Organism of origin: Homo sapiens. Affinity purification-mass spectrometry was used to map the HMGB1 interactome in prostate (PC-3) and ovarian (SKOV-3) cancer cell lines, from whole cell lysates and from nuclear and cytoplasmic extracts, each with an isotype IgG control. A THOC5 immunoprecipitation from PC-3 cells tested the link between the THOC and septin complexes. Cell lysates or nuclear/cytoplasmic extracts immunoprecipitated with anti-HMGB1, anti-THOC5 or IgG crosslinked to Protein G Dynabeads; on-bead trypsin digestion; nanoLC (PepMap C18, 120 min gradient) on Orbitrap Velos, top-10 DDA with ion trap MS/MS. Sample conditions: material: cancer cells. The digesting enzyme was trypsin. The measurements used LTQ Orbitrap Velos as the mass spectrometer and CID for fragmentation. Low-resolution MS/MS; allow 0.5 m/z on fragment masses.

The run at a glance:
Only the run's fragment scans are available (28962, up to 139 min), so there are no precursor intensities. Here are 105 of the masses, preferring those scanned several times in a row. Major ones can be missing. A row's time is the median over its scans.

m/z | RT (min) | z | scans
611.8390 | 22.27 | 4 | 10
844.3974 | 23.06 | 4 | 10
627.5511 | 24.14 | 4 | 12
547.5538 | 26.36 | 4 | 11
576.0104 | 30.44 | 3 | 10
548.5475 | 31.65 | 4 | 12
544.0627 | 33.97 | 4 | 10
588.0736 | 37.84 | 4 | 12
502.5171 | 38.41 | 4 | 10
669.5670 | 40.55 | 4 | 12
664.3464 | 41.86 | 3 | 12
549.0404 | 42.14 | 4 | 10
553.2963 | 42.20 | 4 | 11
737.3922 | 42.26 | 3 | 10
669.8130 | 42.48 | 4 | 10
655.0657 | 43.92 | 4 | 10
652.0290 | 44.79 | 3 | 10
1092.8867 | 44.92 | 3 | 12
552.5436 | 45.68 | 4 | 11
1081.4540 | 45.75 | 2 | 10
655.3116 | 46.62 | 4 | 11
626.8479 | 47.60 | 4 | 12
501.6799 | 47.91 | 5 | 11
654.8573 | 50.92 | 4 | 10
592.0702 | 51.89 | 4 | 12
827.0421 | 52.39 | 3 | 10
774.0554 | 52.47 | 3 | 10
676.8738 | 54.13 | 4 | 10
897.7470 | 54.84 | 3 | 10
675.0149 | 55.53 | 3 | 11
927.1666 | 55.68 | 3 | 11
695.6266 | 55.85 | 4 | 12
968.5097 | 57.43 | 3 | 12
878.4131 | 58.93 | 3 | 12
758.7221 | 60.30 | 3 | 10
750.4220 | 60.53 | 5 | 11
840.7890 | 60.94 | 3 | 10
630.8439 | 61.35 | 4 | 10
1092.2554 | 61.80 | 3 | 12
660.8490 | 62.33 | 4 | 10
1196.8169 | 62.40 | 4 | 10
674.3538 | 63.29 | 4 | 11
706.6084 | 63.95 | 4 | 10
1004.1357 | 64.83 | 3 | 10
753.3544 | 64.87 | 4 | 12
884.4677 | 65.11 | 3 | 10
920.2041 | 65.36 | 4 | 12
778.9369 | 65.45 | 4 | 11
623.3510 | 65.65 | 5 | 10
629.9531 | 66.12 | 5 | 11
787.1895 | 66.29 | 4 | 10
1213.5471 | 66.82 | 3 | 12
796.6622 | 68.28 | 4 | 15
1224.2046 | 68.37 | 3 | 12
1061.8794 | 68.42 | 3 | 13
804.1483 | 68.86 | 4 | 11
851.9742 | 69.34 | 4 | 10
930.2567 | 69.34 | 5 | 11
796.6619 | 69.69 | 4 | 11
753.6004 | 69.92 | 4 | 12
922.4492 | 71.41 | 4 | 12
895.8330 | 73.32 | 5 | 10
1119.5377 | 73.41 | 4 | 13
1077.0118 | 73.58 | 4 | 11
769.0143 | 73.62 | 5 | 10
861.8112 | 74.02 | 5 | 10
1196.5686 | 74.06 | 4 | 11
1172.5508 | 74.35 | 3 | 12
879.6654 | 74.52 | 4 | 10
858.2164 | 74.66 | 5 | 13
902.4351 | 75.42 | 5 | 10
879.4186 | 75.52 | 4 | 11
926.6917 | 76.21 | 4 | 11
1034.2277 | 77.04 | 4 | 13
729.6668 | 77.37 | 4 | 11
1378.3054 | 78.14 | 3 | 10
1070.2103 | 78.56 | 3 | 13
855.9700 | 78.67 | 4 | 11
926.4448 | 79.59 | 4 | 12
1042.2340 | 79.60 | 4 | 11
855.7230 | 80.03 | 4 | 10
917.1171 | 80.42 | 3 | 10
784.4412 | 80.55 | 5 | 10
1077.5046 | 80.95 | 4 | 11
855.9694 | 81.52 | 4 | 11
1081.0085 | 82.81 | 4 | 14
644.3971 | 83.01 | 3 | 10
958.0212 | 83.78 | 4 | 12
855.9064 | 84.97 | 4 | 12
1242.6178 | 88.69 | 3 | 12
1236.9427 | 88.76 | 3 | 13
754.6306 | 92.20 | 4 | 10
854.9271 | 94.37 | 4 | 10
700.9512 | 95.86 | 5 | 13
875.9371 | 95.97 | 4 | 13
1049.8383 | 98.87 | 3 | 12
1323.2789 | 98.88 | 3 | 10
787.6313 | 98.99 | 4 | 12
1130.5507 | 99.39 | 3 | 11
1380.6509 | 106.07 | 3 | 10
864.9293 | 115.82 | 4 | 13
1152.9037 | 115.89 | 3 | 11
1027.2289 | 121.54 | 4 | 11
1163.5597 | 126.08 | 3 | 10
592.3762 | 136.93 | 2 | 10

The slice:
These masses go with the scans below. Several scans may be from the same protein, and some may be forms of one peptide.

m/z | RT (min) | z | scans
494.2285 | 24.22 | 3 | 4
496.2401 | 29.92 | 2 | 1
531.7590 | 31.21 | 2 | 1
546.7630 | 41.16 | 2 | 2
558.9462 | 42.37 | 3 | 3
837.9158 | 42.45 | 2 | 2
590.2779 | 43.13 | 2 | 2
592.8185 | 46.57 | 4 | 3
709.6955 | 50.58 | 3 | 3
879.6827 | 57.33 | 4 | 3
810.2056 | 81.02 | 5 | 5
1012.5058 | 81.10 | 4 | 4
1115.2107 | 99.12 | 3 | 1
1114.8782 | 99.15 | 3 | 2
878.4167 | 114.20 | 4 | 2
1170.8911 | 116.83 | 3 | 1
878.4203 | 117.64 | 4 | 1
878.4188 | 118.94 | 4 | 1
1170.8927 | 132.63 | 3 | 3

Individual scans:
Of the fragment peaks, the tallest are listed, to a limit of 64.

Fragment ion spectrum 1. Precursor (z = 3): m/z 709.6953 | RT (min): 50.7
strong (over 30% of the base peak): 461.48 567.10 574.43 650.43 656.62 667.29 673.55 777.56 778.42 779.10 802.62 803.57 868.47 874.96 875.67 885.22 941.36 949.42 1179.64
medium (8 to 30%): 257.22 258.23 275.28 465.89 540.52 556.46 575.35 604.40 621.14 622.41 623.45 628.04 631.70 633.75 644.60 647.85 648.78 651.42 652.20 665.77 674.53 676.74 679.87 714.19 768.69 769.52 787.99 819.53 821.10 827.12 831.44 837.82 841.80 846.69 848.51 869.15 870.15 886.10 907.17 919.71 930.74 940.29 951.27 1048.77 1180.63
Candidate peptides:
1) ETQSKYEEAMKEVLSVQK [99%]
Fragment assignments: [(258.23, "y2-NH3"), (275.28, "y2"), (461.48, "y4"), (465.89, "y8++"), (567.10, "y10++"), (574.43, "b5 or y5"), (631.70, "y11++"), (673.55, "y6"), (674.53, "y6 iso1"), (768.69, "b13-H2O++ or y13-H2O++"), (777.56, "y13++ or b13++"), (802.62, "y7"), (803.57, "y7 iso1"), (841.80, "y14++"), (848.51, "b7-H2O"), (885.22, "y15++"), (930.74, "y8"), (940.29, "y16-H2O++"), (949.42, "y16++"), (1179.64, "b10-H2O"), (1180.63, "b10-H2O iso1")]

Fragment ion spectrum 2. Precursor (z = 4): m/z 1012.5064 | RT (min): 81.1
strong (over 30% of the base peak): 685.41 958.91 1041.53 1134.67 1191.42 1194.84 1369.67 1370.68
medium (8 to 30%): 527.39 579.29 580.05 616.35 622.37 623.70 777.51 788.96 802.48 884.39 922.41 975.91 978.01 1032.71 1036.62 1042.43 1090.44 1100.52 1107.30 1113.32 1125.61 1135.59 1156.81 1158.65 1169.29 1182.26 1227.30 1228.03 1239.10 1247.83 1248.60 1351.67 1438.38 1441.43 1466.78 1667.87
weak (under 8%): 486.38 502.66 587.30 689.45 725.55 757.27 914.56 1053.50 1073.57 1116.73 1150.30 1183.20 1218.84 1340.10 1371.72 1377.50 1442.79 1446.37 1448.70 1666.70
Candidate peptides:
1) ESHLLNDEDLTQAKPIYGGWLLLAPDGTDFDNPVHR [90%]
Fragment assignments: [(527.39, "b9++"), (579.29, "y10++"), (622.37, "y5"), (685.41, "y12++"), (777.51, "y14++"), (884.39, "y7"), (1032.71, "b19-H2O++"), (1041.53, "b19++"), (1053.50, "b9"), (1100.52, "y9"), (1125.61, "b20-H2O++"), (1134.67, "b20++"), (1156.81, "y31+++"), (1182.26, "b21-H2O++"), (1191.42, "b21++"), (1227.30, "y22++"), (1239.10, "b22-NH3++ or b22-H2O++"), (1247.83, "b22++"), (1340.10, "b24++"), (1351.67, "y12-H2O"), (1369.67, "y12"), (1370.68, "y12 iso1"), (1377.50, "b12-H2O"), (1441.43, "y26++"), (1448.70, "b13-H2O"), (1466.78, "b13"), (1666.70, "y15")]

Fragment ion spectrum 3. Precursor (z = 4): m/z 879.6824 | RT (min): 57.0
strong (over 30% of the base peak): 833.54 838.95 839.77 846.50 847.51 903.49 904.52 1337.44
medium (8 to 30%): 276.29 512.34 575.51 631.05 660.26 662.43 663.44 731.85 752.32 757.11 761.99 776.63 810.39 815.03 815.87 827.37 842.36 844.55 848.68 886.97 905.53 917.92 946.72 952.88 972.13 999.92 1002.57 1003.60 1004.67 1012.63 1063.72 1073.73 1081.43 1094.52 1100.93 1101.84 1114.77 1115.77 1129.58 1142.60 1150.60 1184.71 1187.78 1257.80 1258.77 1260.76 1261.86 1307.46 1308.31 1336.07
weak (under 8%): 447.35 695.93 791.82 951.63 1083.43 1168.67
Candidate peptides:
1) SQVIEKFEALDIEKAEHMETNAVGPSPSSDTR [90%]
Fragment assignments: [(276.29, "y2"), (631.05, "b11++"), (662.43, "y6"), (838.95, "b22+++"), (846.50, "y8"), (847.51, "y8 iso1"), (903.49, "y9"), (904.52, "y9 iso1"), (1002.57, "y10"), (1003.60, "y10 iso1"), (1073.73, "y11"), (1114.77, "b19++ or b31+++"), (1187.78, "y12"), (1257.80, "b22++"), (1260.76, "b11"), (1307.46, "b23++"), (1336.07, "b24++")]

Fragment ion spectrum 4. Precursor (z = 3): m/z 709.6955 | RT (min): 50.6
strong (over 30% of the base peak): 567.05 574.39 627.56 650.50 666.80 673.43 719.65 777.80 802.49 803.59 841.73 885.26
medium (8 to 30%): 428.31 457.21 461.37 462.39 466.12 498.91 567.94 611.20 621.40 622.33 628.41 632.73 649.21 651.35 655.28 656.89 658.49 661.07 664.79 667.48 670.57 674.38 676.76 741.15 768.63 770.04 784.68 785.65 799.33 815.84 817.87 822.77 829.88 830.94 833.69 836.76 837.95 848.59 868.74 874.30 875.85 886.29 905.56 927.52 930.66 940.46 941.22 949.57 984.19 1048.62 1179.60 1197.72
The same precursor as scan 1 and at about the same time. The peaks in common include that scan's y4, y6, y7, y8, y10++, y14++ and y15++.
Candidate peptides:
1) ETQSKYEEAMKEVLSVQK [99%]
Fragment assignments: [(461.37, "y4"), (567.05, "y10++"), (574.39, "y5 or b5"), (666.80, "y17+++"), (673.43, "y6"), (674.38, "y6 iso1"), (768.63, "b13-H2O++ or y13-H2O++"), (777.80, "y13++ or b13++"), (802.49, "y7"), (803.59, "y7 iso1"), (841.73, "y14++"), (885.26, "y15++"), (930.66, "y8"), (1179.60, "b10-H2O")]

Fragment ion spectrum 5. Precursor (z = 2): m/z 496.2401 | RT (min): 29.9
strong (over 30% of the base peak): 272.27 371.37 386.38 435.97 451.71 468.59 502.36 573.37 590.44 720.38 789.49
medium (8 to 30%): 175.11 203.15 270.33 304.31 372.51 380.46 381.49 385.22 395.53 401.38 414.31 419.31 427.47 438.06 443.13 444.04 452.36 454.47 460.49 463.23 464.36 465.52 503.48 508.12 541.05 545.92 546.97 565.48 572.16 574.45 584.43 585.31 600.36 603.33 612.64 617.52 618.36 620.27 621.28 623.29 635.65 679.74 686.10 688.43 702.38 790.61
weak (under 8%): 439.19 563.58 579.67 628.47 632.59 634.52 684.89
Candidate peptides:
1) AMTDAMVPR [99%]
Fragment assignments: [(175.11, "y1 or a2"), (203.15, "b2"), (272.27, "y2"), (304.31, "b3"), (371.37, "y3"), (372.51, "y3 iso1"), (419.31, "b4"), (502.36, "y4"), (503.48, "y4 iso1"), (573.37, "y5"), (574.45, "y5 iso1"), (603.33, "b6-H2O"), (621.28, "b6"), (688.43, "y6"), (702.38, "b7-H2O"), (720.38, "b7"), (789.49, "y7"), (790.61, "y7 iso1")]

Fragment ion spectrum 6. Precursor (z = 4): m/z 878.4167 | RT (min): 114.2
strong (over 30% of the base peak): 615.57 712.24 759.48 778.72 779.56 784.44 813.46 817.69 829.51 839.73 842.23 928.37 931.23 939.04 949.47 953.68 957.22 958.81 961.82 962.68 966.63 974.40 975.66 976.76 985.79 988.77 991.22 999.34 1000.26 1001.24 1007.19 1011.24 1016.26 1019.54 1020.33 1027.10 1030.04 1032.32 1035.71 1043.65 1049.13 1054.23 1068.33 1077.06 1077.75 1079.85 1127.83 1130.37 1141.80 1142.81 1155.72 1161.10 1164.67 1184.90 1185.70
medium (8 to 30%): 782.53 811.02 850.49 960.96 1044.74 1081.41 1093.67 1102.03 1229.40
Candidate peptides:
1) TPEVTCVVVDVSQ[+0.9840]DDPEVQFTWYINNEQVR [50%]
2) TPEVTCVVVDVSQDDPEVQ[+0.9840]FTWYINNEQVR [25%]
The site of the modification is ambiguous.
Fragment assignments (first sequence): [(759.48, "y6"), (829.51, "b8"), (1019.54, "y16++"), (1035.71, "y8"), (1043.65, "b10"), (1044.74, "b10 iso1"), (1077.06, "y17++"), (1141.80, "y18++"), (1229.40, "b12 or b22-H2O++")]

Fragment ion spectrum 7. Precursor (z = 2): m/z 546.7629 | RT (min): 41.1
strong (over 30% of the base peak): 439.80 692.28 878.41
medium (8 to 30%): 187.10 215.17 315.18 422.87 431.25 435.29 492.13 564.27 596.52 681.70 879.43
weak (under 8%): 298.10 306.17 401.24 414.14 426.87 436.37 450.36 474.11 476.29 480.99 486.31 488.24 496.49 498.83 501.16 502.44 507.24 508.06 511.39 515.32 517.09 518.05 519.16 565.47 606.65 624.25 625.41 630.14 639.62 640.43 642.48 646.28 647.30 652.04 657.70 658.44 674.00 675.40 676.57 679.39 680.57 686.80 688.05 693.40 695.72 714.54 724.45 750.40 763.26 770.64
Candidate peptides:
1) TLWQEEMR [99%]
Fragment assignments: [(187.10, "a2"), (215.17, "b2"), (306.17, "y2"), (401.24, "b3"), (435.29, "y3"), (439.80, "y6++"), (564.27, "y4"), (565.47, "y4 iso1"), (658.44, "b5"), (692.28, "y5"), (693.40, "y5 iso1"), (878.41, "y6"), (879.43, "y6 iso1")]

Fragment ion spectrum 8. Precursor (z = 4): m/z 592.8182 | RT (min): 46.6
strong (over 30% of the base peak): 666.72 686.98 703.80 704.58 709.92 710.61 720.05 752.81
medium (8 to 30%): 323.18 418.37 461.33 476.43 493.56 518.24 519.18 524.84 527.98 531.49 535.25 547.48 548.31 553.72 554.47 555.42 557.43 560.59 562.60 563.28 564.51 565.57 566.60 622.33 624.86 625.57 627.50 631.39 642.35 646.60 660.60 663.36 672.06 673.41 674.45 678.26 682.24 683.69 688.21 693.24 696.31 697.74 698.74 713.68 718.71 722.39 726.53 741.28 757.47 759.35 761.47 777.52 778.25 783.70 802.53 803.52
Against scan 4, this peptide measures about 241.18 Da heavier. Shared peaks include scan 4's y4, y6, y7 and y17+++.
Candidate peptides:
1) LKETQSKYEEAMKEVLSVQK [99%]
Fragment assignments: [(461.33, "y4"), (631.39, "y11++"), (666.72, "y17+++"), (673.41, "y6"), (709.92, "y18+++"), (720.05, "b12++"), (752.81, "y19+++"), (777.52, "y13++"), (802.53, "y7")]

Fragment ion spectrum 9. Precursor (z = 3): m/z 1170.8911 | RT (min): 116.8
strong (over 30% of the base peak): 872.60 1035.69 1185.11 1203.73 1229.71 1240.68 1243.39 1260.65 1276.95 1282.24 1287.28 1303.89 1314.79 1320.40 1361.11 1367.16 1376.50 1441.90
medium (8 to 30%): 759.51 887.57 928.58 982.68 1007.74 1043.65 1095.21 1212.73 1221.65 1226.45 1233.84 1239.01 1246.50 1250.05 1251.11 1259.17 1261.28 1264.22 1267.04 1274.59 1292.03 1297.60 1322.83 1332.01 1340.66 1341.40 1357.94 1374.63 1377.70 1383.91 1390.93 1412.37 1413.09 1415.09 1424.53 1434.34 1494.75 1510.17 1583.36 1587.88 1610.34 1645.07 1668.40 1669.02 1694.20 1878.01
Candidate peptides:
1) TPEVTCVVVDVSQDDPEVQ[+0.9840]FTWYINNEQVR [75%]
2) TPEVTCVVVDVSQ[+0.9840]DDPEVQFTWYINNEQVR [10%]
The site of the modification is ambiguous.
Fragment assignments (first sequence): [(759.51, "y6"), (872.60, "y7"), (928.58, "b9"), (1035.69, "y8"), (1043.65, "b10"), (1095.21, "b20++"), (1185.11, "y19++"), (1221.65, "y9"), (1229.71, "b12"), (1239.01, "b22++"), (1292.03, "y21++"), (1320.40, "b23++"), (1322.83, "y10"), (1340.66, "b13-NH3"), (1357.94, "b13"), (1376.50, "b24++"), (1587.88, "b15"), (1610.34, "b28-H2O++"), (1669.02, "b29++")]

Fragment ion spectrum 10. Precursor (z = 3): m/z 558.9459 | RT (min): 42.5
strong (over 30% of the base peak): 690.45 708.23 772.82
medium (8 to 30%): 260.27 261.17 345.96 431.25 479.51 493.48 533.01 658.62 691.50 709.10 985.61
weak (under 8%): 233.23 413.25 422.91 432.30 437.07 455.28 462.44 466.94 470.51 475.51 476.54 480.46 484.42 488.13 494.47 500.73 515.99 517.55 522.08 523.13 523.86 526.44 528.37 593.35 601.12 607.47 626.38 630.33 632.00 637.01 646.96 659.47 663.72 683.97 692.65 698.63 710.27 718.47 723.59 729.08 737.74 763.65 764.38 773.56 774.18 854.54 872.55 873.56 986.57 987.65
Candidate peptides:
1) MEVDRSPGLPMSDLK [99%]
Fragment assignments: [(233.23, "a2"), (260.27, "y2"), (261.17, "b2"), (345.96, "y6++"), (462.44, "y4"), (479.51, "y9++"), (493.48, "b9++"), (533.01, "b10-H2O++"), (593.35, "y5"), (601.12, "y11++"), (658.62, "y12++"), (690.45, "y6"), (691.50, "y6 iso1"), (708.23, "y13++ or b13++"), (718.47, "b6"), (772.82, "y14++"), (872.55, "b8"), (985.61, "b9"), (986.57, "b9 iso1")]

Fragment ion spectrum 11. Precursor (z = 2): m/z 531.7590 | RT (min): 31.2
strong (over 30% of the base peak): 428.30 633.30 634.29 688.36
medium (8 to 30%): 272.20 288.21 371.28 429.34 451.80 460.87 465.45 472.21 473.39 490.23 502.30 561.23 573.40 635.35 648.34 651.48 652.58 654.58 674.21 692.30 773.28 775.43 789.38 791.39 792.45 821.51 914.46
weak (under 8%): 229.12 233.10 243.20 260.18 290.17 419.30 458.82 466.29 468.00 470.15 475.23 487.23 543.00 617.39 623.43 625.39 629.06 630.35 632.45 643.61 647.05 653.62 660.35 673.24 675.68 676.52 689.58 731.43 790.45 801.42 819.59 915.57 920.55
Against scan 5, this peptide measures about 71.04 Da heavier. Shared peaks include scan 5's y2, y3, y4, y5, y6 and y7. Shifted by that mass: that scan's b4 to 490.23 (b5 here), b6 to 692.30 (b7 here), b7 to 791.39 (b8 here).
Candidate peptides:
1) AAMTDAMVPR [99%]
Fragment assignments: [(272.20, "y2"), (371.28, "y3"), (460.87, "y8++"), (472.21, "b5-H2O"), (490.23, "b5"), (502.30, "y4"), (561.23, "b6"), (573.40, "y5"), (674.21, "b7-H2O"), (688.36, "y6"), (692.30, "b7"), (773.28, "b8-H2O"), (789.38, "y7"), (790.45, "y7 iso1"), (791.39, "b8"), (792.45, "b8 iso1"), (920.55, "y8")]

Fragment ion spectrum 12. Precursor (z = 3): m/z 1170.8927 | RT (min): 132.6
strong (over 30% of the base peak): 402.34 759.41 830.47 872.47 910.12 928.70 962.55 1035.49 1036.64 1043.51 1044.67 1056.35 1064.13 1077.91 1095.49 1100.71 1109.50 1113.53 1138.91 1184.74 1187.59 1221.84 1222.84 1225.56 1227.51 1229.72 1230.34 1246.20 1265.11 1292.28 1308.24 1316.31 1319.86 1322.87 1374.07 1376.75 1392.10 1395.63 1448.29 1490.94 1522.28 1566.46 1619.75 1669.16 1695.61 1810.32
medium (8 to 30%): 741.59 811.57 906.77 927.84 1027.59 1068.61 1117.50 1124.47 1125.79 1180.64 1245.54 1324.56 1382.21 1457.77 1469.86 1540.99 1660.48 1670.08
Candidate peptides:
1) TPEVTCVVVDVSQDDPEVQ[+0.9840]FTWYINNEQVR [75%]
2) TPEVTCVVVDVSQDDPEVQFTWYINNEQVR at M+1 [10%]
The 1 Da shift has two readings: isotope or deamidation.
Fragment assignments (first sequence): [(402.34, "y3"), (759.41, "y6"), (872.47, "y7"), (962.55, "y15++"), (1035.49, "y8"), (1043.51, "b10"), (1044.67, "b10 iso1"), (1068.61, "y17-H2O++"), (1077.91, "y17++"), (1095.49, "b20++"), (1229.72, "b12 or b22-H2O++"), (1292.28, "y21++"), (1376.75, "b24++"), (1382.21, "y23-H2O++"), (1469.86, "y11"), (1490.94, "b26++"), (1669.16, "b29++")]

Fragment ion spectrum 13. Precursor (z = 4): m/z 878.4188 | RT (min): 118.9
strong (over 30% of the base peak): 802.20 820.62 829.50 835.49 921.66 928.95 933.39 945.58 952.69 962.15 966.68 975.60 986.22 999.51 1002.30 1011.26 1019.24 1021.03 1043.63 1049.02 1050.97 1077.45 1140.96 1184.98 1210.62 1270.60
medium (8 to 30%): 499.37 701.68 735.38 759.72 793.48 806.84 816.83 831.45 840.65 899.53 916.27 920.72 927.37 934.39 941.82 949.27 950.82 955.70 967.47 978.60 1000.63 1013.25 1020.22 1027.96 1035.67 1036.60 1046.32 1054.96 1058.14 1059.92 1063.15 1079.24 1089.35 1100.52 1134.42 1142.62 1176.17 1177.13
Candidate peptides:
1) TPEVTCVVVDVSQDDPEVQFTWYIN[+0.9840]NEQVR [10%]
2) TPEVTCVVVDVSQDDPEVQFTWYINN[+0.9840]EQVR [10%]
3) TPEVTCVVVDVSQDDPEVQ[+0.9840]FTWYINNEQVR [5%]
The site of the modification is ambiguous.
Fragment assignments (first sequence): [(829.50, "b8"), (1021.03, "b19++"), (1043.63, "b10"), (1077.45, "y17++"), (1142.62, "b11"), (1184.98, "y19++")]

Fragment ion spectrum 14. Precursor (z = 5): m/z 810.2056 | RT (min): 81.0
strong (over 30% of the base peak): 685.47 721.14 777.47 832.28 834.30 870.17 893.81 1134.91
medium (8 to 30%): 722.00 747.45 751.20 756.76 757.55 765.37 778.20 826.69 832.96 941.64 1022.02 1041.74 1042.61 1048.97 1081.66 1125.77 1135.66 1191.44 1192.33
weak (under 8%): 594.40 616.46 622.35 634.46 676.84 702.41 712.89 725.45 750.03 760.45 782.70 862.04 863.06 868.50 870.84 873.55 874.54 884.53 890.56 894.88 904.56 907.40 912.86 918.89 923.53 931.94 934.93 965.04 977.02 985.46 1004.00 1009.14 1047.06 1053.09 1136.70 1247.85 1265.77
The same neutral mass as scan 2, at another charge and at about the same time. Shared peaks include that scan's b19++, b20++, b21++, b22++, y5, y7, y12++ and y14++.
Candidate peptides:
1) ESHLLNDEDLTQAKPIYGGWLLLAPDGTDFDNPVHR [90%]
Fragment assignments: [(622.35, "y5"), (685.47, "y12++"), (721.14, "y13++"), (756.76, "b20+++"), (777.47, "y14++"), (832.28, "b22+++"), (834.30, "y15++"), (870.17, "b23+++"), (884.53, "y7"), (893.81, "b24+++"), (1041.74, "b19++"), (1125.77, "b20-H2O++"), (1134.91, "b20++"), (1191.44, "b21++"), (1247.85, "b22++")]

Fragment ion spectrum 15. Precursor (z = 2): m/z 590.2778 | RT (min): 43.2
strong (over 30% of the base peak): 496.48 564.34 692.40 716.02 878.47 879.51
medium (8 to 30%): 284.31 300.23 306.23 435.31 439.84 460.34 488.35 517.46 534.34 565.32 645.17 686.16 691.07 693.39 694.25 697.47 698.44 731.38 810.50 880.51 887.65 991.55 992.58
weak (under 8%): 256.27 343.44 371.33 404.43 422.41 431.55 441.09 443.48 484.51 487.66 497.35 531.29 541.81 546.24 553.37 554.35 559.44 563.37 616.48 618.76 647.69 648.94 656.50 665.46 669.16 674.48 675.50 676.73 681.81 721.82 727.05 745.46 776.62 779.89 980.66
Against scan 7, this peptide measures about 87.03 Da heavier. Shared peaks include scan 7's y2, y3, y4, y5, y6 and y6++. Shifted by that mass: scan 7's b3 to 488.35 (b4 here), b5 to 745.46 (b6 here).
Candidate peptides:
1) STLWQEEMR [99%]
Fragment assignments: [(284.31, "b3-H2O"), (306.23, "y2"), (435.31, "y3"), (439.84, "y6++"), (460.34, "a4"), (488.35, "b4"), (496.48, "y7++"), (546.24, "y4-H2O"), (564.34, "y4"), (565.32, "y4 iso1"), (616.48, "b5"), (692.40, "y5"), (693.39, "y5 iso1"), (745.46, "b6"), (878.47, "y6"), (879.51, "y6 iso1"), (991.55, "y7"), (992.58, "y7 iso1")]

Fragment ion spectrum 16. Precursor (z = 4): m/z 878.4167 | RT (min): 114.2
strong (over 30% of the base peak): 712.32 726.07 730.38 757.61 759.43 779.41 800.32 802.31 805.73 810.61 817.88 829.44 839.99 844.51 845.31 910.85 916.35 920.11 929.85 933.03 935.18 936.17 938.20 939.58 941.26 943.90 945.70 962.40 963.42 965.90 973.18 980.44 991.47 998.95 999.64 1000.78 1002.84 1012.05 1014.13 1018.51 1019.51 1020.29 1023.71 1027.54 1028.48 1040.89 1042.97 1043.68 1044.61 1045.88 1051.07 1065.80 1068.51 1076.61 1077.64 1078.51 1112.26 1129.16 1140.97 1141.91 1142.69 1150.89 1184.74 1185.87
Candidate peptides:
1) TPEVTCVVVDVSQDDPEVQ[+0.9840]FTWYINNEQVR [45%]
2) TPEVTCVVVDVSQ[+0.9840]DDPEVQFTWYINNEQVR [10%]
3) TPEVTCVVVDVSQDDPEVQFTWYIN[+0.9840]NEQVR [10%]
4) TPEVTCVVVDVSQDDPEVQFTWYINN[+0.9840]EQVR [5%]
The site of the modification is ambiguous.
Fragment assignments (first sequence): [(730.38, "b7"), (759.43, "y6"), (829.44, "b8")]

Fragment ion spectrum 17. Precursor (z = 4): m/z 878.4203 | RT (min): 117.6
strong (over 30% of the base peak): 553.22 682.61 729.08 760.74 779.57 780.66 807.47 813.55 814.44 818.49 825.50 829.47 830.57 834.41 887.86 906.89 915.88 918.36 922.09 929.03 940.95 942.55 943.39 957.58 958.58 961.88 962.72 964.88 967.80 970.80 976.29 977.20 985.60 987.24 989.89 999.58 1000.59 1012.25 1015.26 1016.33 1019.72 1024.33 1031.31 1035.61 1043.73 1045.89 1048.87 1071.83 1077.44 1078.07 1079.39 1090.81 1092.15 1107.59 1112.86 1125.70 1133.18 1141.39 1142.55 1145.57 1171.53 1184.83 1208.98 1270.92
Candidate peptides: none found

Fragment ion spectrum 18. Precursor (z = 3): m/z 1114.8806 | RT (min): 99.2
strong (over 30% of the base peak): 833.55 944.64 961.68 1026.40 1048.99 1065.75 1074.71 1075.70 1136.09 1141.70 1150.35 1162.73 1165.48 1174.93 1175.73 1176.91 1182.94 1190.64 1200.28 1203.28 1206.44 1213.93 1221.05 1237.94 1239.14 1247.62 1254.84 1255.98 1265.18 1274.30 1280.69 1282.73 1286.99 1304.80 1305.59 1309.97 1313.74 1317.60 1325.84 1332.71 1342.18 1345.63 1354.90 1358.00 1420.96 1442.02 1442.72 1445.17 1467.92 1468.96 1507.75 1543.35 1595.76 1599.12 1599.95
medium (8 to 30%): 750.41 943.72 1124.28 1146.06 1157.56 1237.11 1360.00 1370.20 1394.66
Candidate peptides:
1) QVLDNLTMEKSDLEMQYETLQEELMALK [90%]
Fragment assignments: [(833.55, "y7"), (943.72, "y8-H2O"), (961.68, "y8"), (1074.71, "y9"), (1075.70, "y9 iso1"), (1150.35, "y19++"), (1175.73, "y10"), (1176.91, "y10 iso1"), (1255.98, "b21++"), (1304.80, "y11"), (1467.92, "y12"), (1468.96, "y12 iso1"), (1595.76, "y13"), (1599.12, "b27++")]

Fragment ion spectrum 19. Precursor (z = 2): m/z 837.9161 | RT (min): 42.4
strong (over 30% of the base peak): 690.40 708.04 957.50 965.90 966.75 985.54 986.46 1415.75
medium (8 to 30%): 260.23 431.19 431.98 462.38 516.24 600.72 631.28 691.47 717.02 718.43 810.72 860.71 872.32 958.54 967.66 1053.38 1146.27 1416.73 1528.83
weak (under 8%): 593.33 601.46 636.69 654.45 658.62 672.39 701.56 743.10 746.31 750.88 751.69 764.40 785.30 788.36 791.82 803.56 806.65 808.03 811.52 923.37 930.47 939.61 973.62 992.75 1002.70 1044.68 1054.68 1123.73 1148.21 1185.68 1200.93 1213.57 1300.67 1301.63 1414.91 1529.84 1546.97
Same neutral mass as scan 10, in a different charge state and at about the same time. Shared peaks include that scan's b8, b9, y2, y4, y5, y6, y11++ and y12++.
Candidate peptides:
1) MEVDRSPGLPMSDLK [99%]
Fragment assignments: [(260.23, "y2"), (431.19, "y8++"), (462.38, "y4"), (593.33, "y5"), (600.72, "y11++"), (631.28, "b5"), (658.62, "y12++"), (672.39, "y6-H2O"), (690.40, "y6"), (691.47, "y6 iso1"), (708.04, "y13++"), (718.43, "b6"), (803.56, "y7"), (860.71, "y8"), (872.32, "b8"), (939.61, "y9-H2O"), (957.50, "y9"), (958.54, "y9 iso1"), (985.54, "b9"), (986.46, "b9 iso1"), (1044.68, "y10"), (1054.68, "a10"), (1185.68, "a11"), (1213.57, "b11"), (1300.67, "b12"), (1301.63, "b12 iso1"), (1414.91, "y13"), (1415.75, "b13"), (1416.73, "b13 iso1"), (1528.83, "b14"), (1529.84, "b14 iso1")]

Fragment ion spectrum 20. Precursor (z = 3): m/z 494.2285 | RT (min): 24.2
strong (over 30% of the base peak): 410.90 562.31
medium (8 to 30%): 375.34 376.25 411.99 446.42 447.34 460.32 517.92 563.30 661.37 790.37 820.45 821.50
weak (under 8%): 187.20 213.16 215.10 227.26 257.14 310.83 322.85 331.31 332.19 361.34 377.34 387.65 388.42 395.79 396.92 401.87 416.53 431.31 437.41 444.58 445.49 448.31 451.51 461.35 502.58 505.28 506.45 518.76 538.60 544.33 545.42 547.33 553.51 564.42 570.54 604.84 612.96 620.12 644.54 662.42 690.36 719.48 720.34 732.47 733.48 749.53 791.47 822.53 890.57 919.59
Candidate peptides:
1) NGRCMVADEMGLGK [90%]
Fragment assignments: [(375.34, "y7++"), (410.90, "y8++"), (431.31, "b4"), (460.32, "y9++"), (505.28, "y5"), (544.33, "b5-H2O"), (562.31, "b5"), (563.30, "b5 iso1"), (661.37, "b6"), (662.42, "b6 iso1"), (732.47, "b7"), (733.48, "b7 iso1"), (749.53, "y7"), (820.45, "y8"), (821.50, "y8 iso1"), (919.59, "y9")]

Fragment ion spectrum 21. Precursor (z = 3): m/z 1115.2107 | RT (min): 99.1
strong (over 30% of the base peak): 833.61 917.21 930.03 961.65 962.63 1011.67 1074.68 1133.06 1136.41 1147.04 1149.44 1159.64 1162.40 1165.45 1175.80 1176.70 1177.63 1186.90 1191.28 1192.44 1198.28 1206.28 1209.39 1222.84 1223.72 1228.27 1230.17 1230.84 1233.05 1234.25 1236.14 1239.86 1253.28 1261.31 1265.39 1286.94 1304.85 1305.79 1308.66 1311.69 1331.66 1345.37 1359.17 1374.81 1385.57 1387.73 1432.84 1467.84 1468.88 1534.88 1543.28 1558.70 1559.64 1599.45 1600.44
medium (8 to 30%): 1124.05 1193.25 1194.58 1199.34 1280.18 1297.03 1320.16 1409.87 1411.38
Candidate peptides:
1) QVLDNLTMEKSDLEMQYETLQEELMALK at M+1 [20%]
2) QVLDN[Deamidated]LTMEKSDLEMQYETLQEELMALK [15%]
3) Q[Deamidated]VLDNLTMEKSDLEMQYETLQEELMALK [15%]
4) QVLDNLTMEKSDLEMQYETLQ[Deamidated]EELMALK [10%]
Fragment assignments (first sequence): [(833.61, "y7"), (961.65, "y8"), (962.63, "y8 iso1"), (1074.68, "y9"), (1175.80, "y10"), (1176.70, "y10 iso1"), (1280.18, "y21++"), (1304.85, "y11"), (1305.79, "y11 iso1"), (1320.16, "b22++"), (1374.81, "b12"), (1467.84, "y12"), (1468.88, "y12 iso1"), (1558.70, "y26++")]

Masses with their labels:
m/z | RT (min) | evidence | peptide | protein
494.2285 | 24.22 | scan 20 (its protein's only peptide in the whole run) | NGRCMVADEMGLGK | ZRANB3 (rests on one peptide)
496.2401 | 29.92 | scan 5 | AMTDAMVPR | RAI14
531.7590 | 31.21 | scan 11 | AAMTDAMVPR | RAI14
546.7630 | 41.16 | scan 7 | TLWQEEMR | MPRIP
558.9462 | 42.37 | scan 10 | MEVDRSPGLPMSDLK | MPRIP
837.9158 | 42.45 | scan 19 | MEVDRSPGLPMSDLK | MPRIP
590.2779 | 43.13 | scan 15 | STLWQEEMR | MPRIP
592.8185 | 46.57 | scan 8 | LKETQSKYEEAMKEVLSVQK | RAI14
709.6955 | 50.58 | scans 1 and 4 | ETQSKYEEAMKEVLSVQK | RAI14
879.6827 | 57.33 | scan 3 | SQVIEKFEALDIEKAEHMETNAVGPSPSSDTR | MPRIP
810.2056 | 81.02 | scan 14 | ESHLLNDEDLTQAKPIYGGWLLLAPDGTDFDNPVHR | MPRIP
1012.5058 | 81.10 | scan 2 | ESHLLNDEDLTQAKPIYGGWLLLAPDGTDFDNPVHR | MPRIP
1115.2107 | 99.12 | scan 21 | QVLDNLTMEKSDLEMQYETLQEELMALK at M+1 (only a guess) | KRT9 (or a close relative), a contaminant, if the peptide is right
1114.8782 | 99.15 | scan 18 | QVLDNLTMEKSDLEMQYETLQEELMALK | KRT9 (or a close relative), a contaminant
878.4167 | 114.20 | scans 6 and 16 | TPEVTCVVVDVSQ[+0.9840]DDPEVQFTWYINNEQVR (only a guess) | -
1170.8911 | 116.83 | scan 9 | TPEVTCVVVDVSQDDPEVQ[+0.9840]FTWYINNEQVR (site uncertain) | -
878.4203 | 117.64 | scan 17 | unknown | -
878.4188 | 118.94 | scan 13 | TPEVTCVVVDVSQDDPEVQFTWYIN[+0.9840]NEQVR (only a guess) | -
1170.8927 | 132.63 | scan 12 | TPEVTCVVVDVSQDDPEVQ[+0.9840]FTWYINNEQVR (uncertain) | -

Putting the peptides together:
- Scans 1, 4, 5, 8 and 11: 4 peptides of Ankycorbin (RAI14, Q9P0K7). These scans cover residues 485-504 and 777-786 of its 980 residues.
- Scans 2, 3, 7, 10, 14, 15 and 19: 5 peptides of Myosin phosphatase Rho-interacting protein (MPRIP, Q6WCQ1). These scans cover residues 30-65, 201-209, 301-332 and 614-628 of its 1025 residues.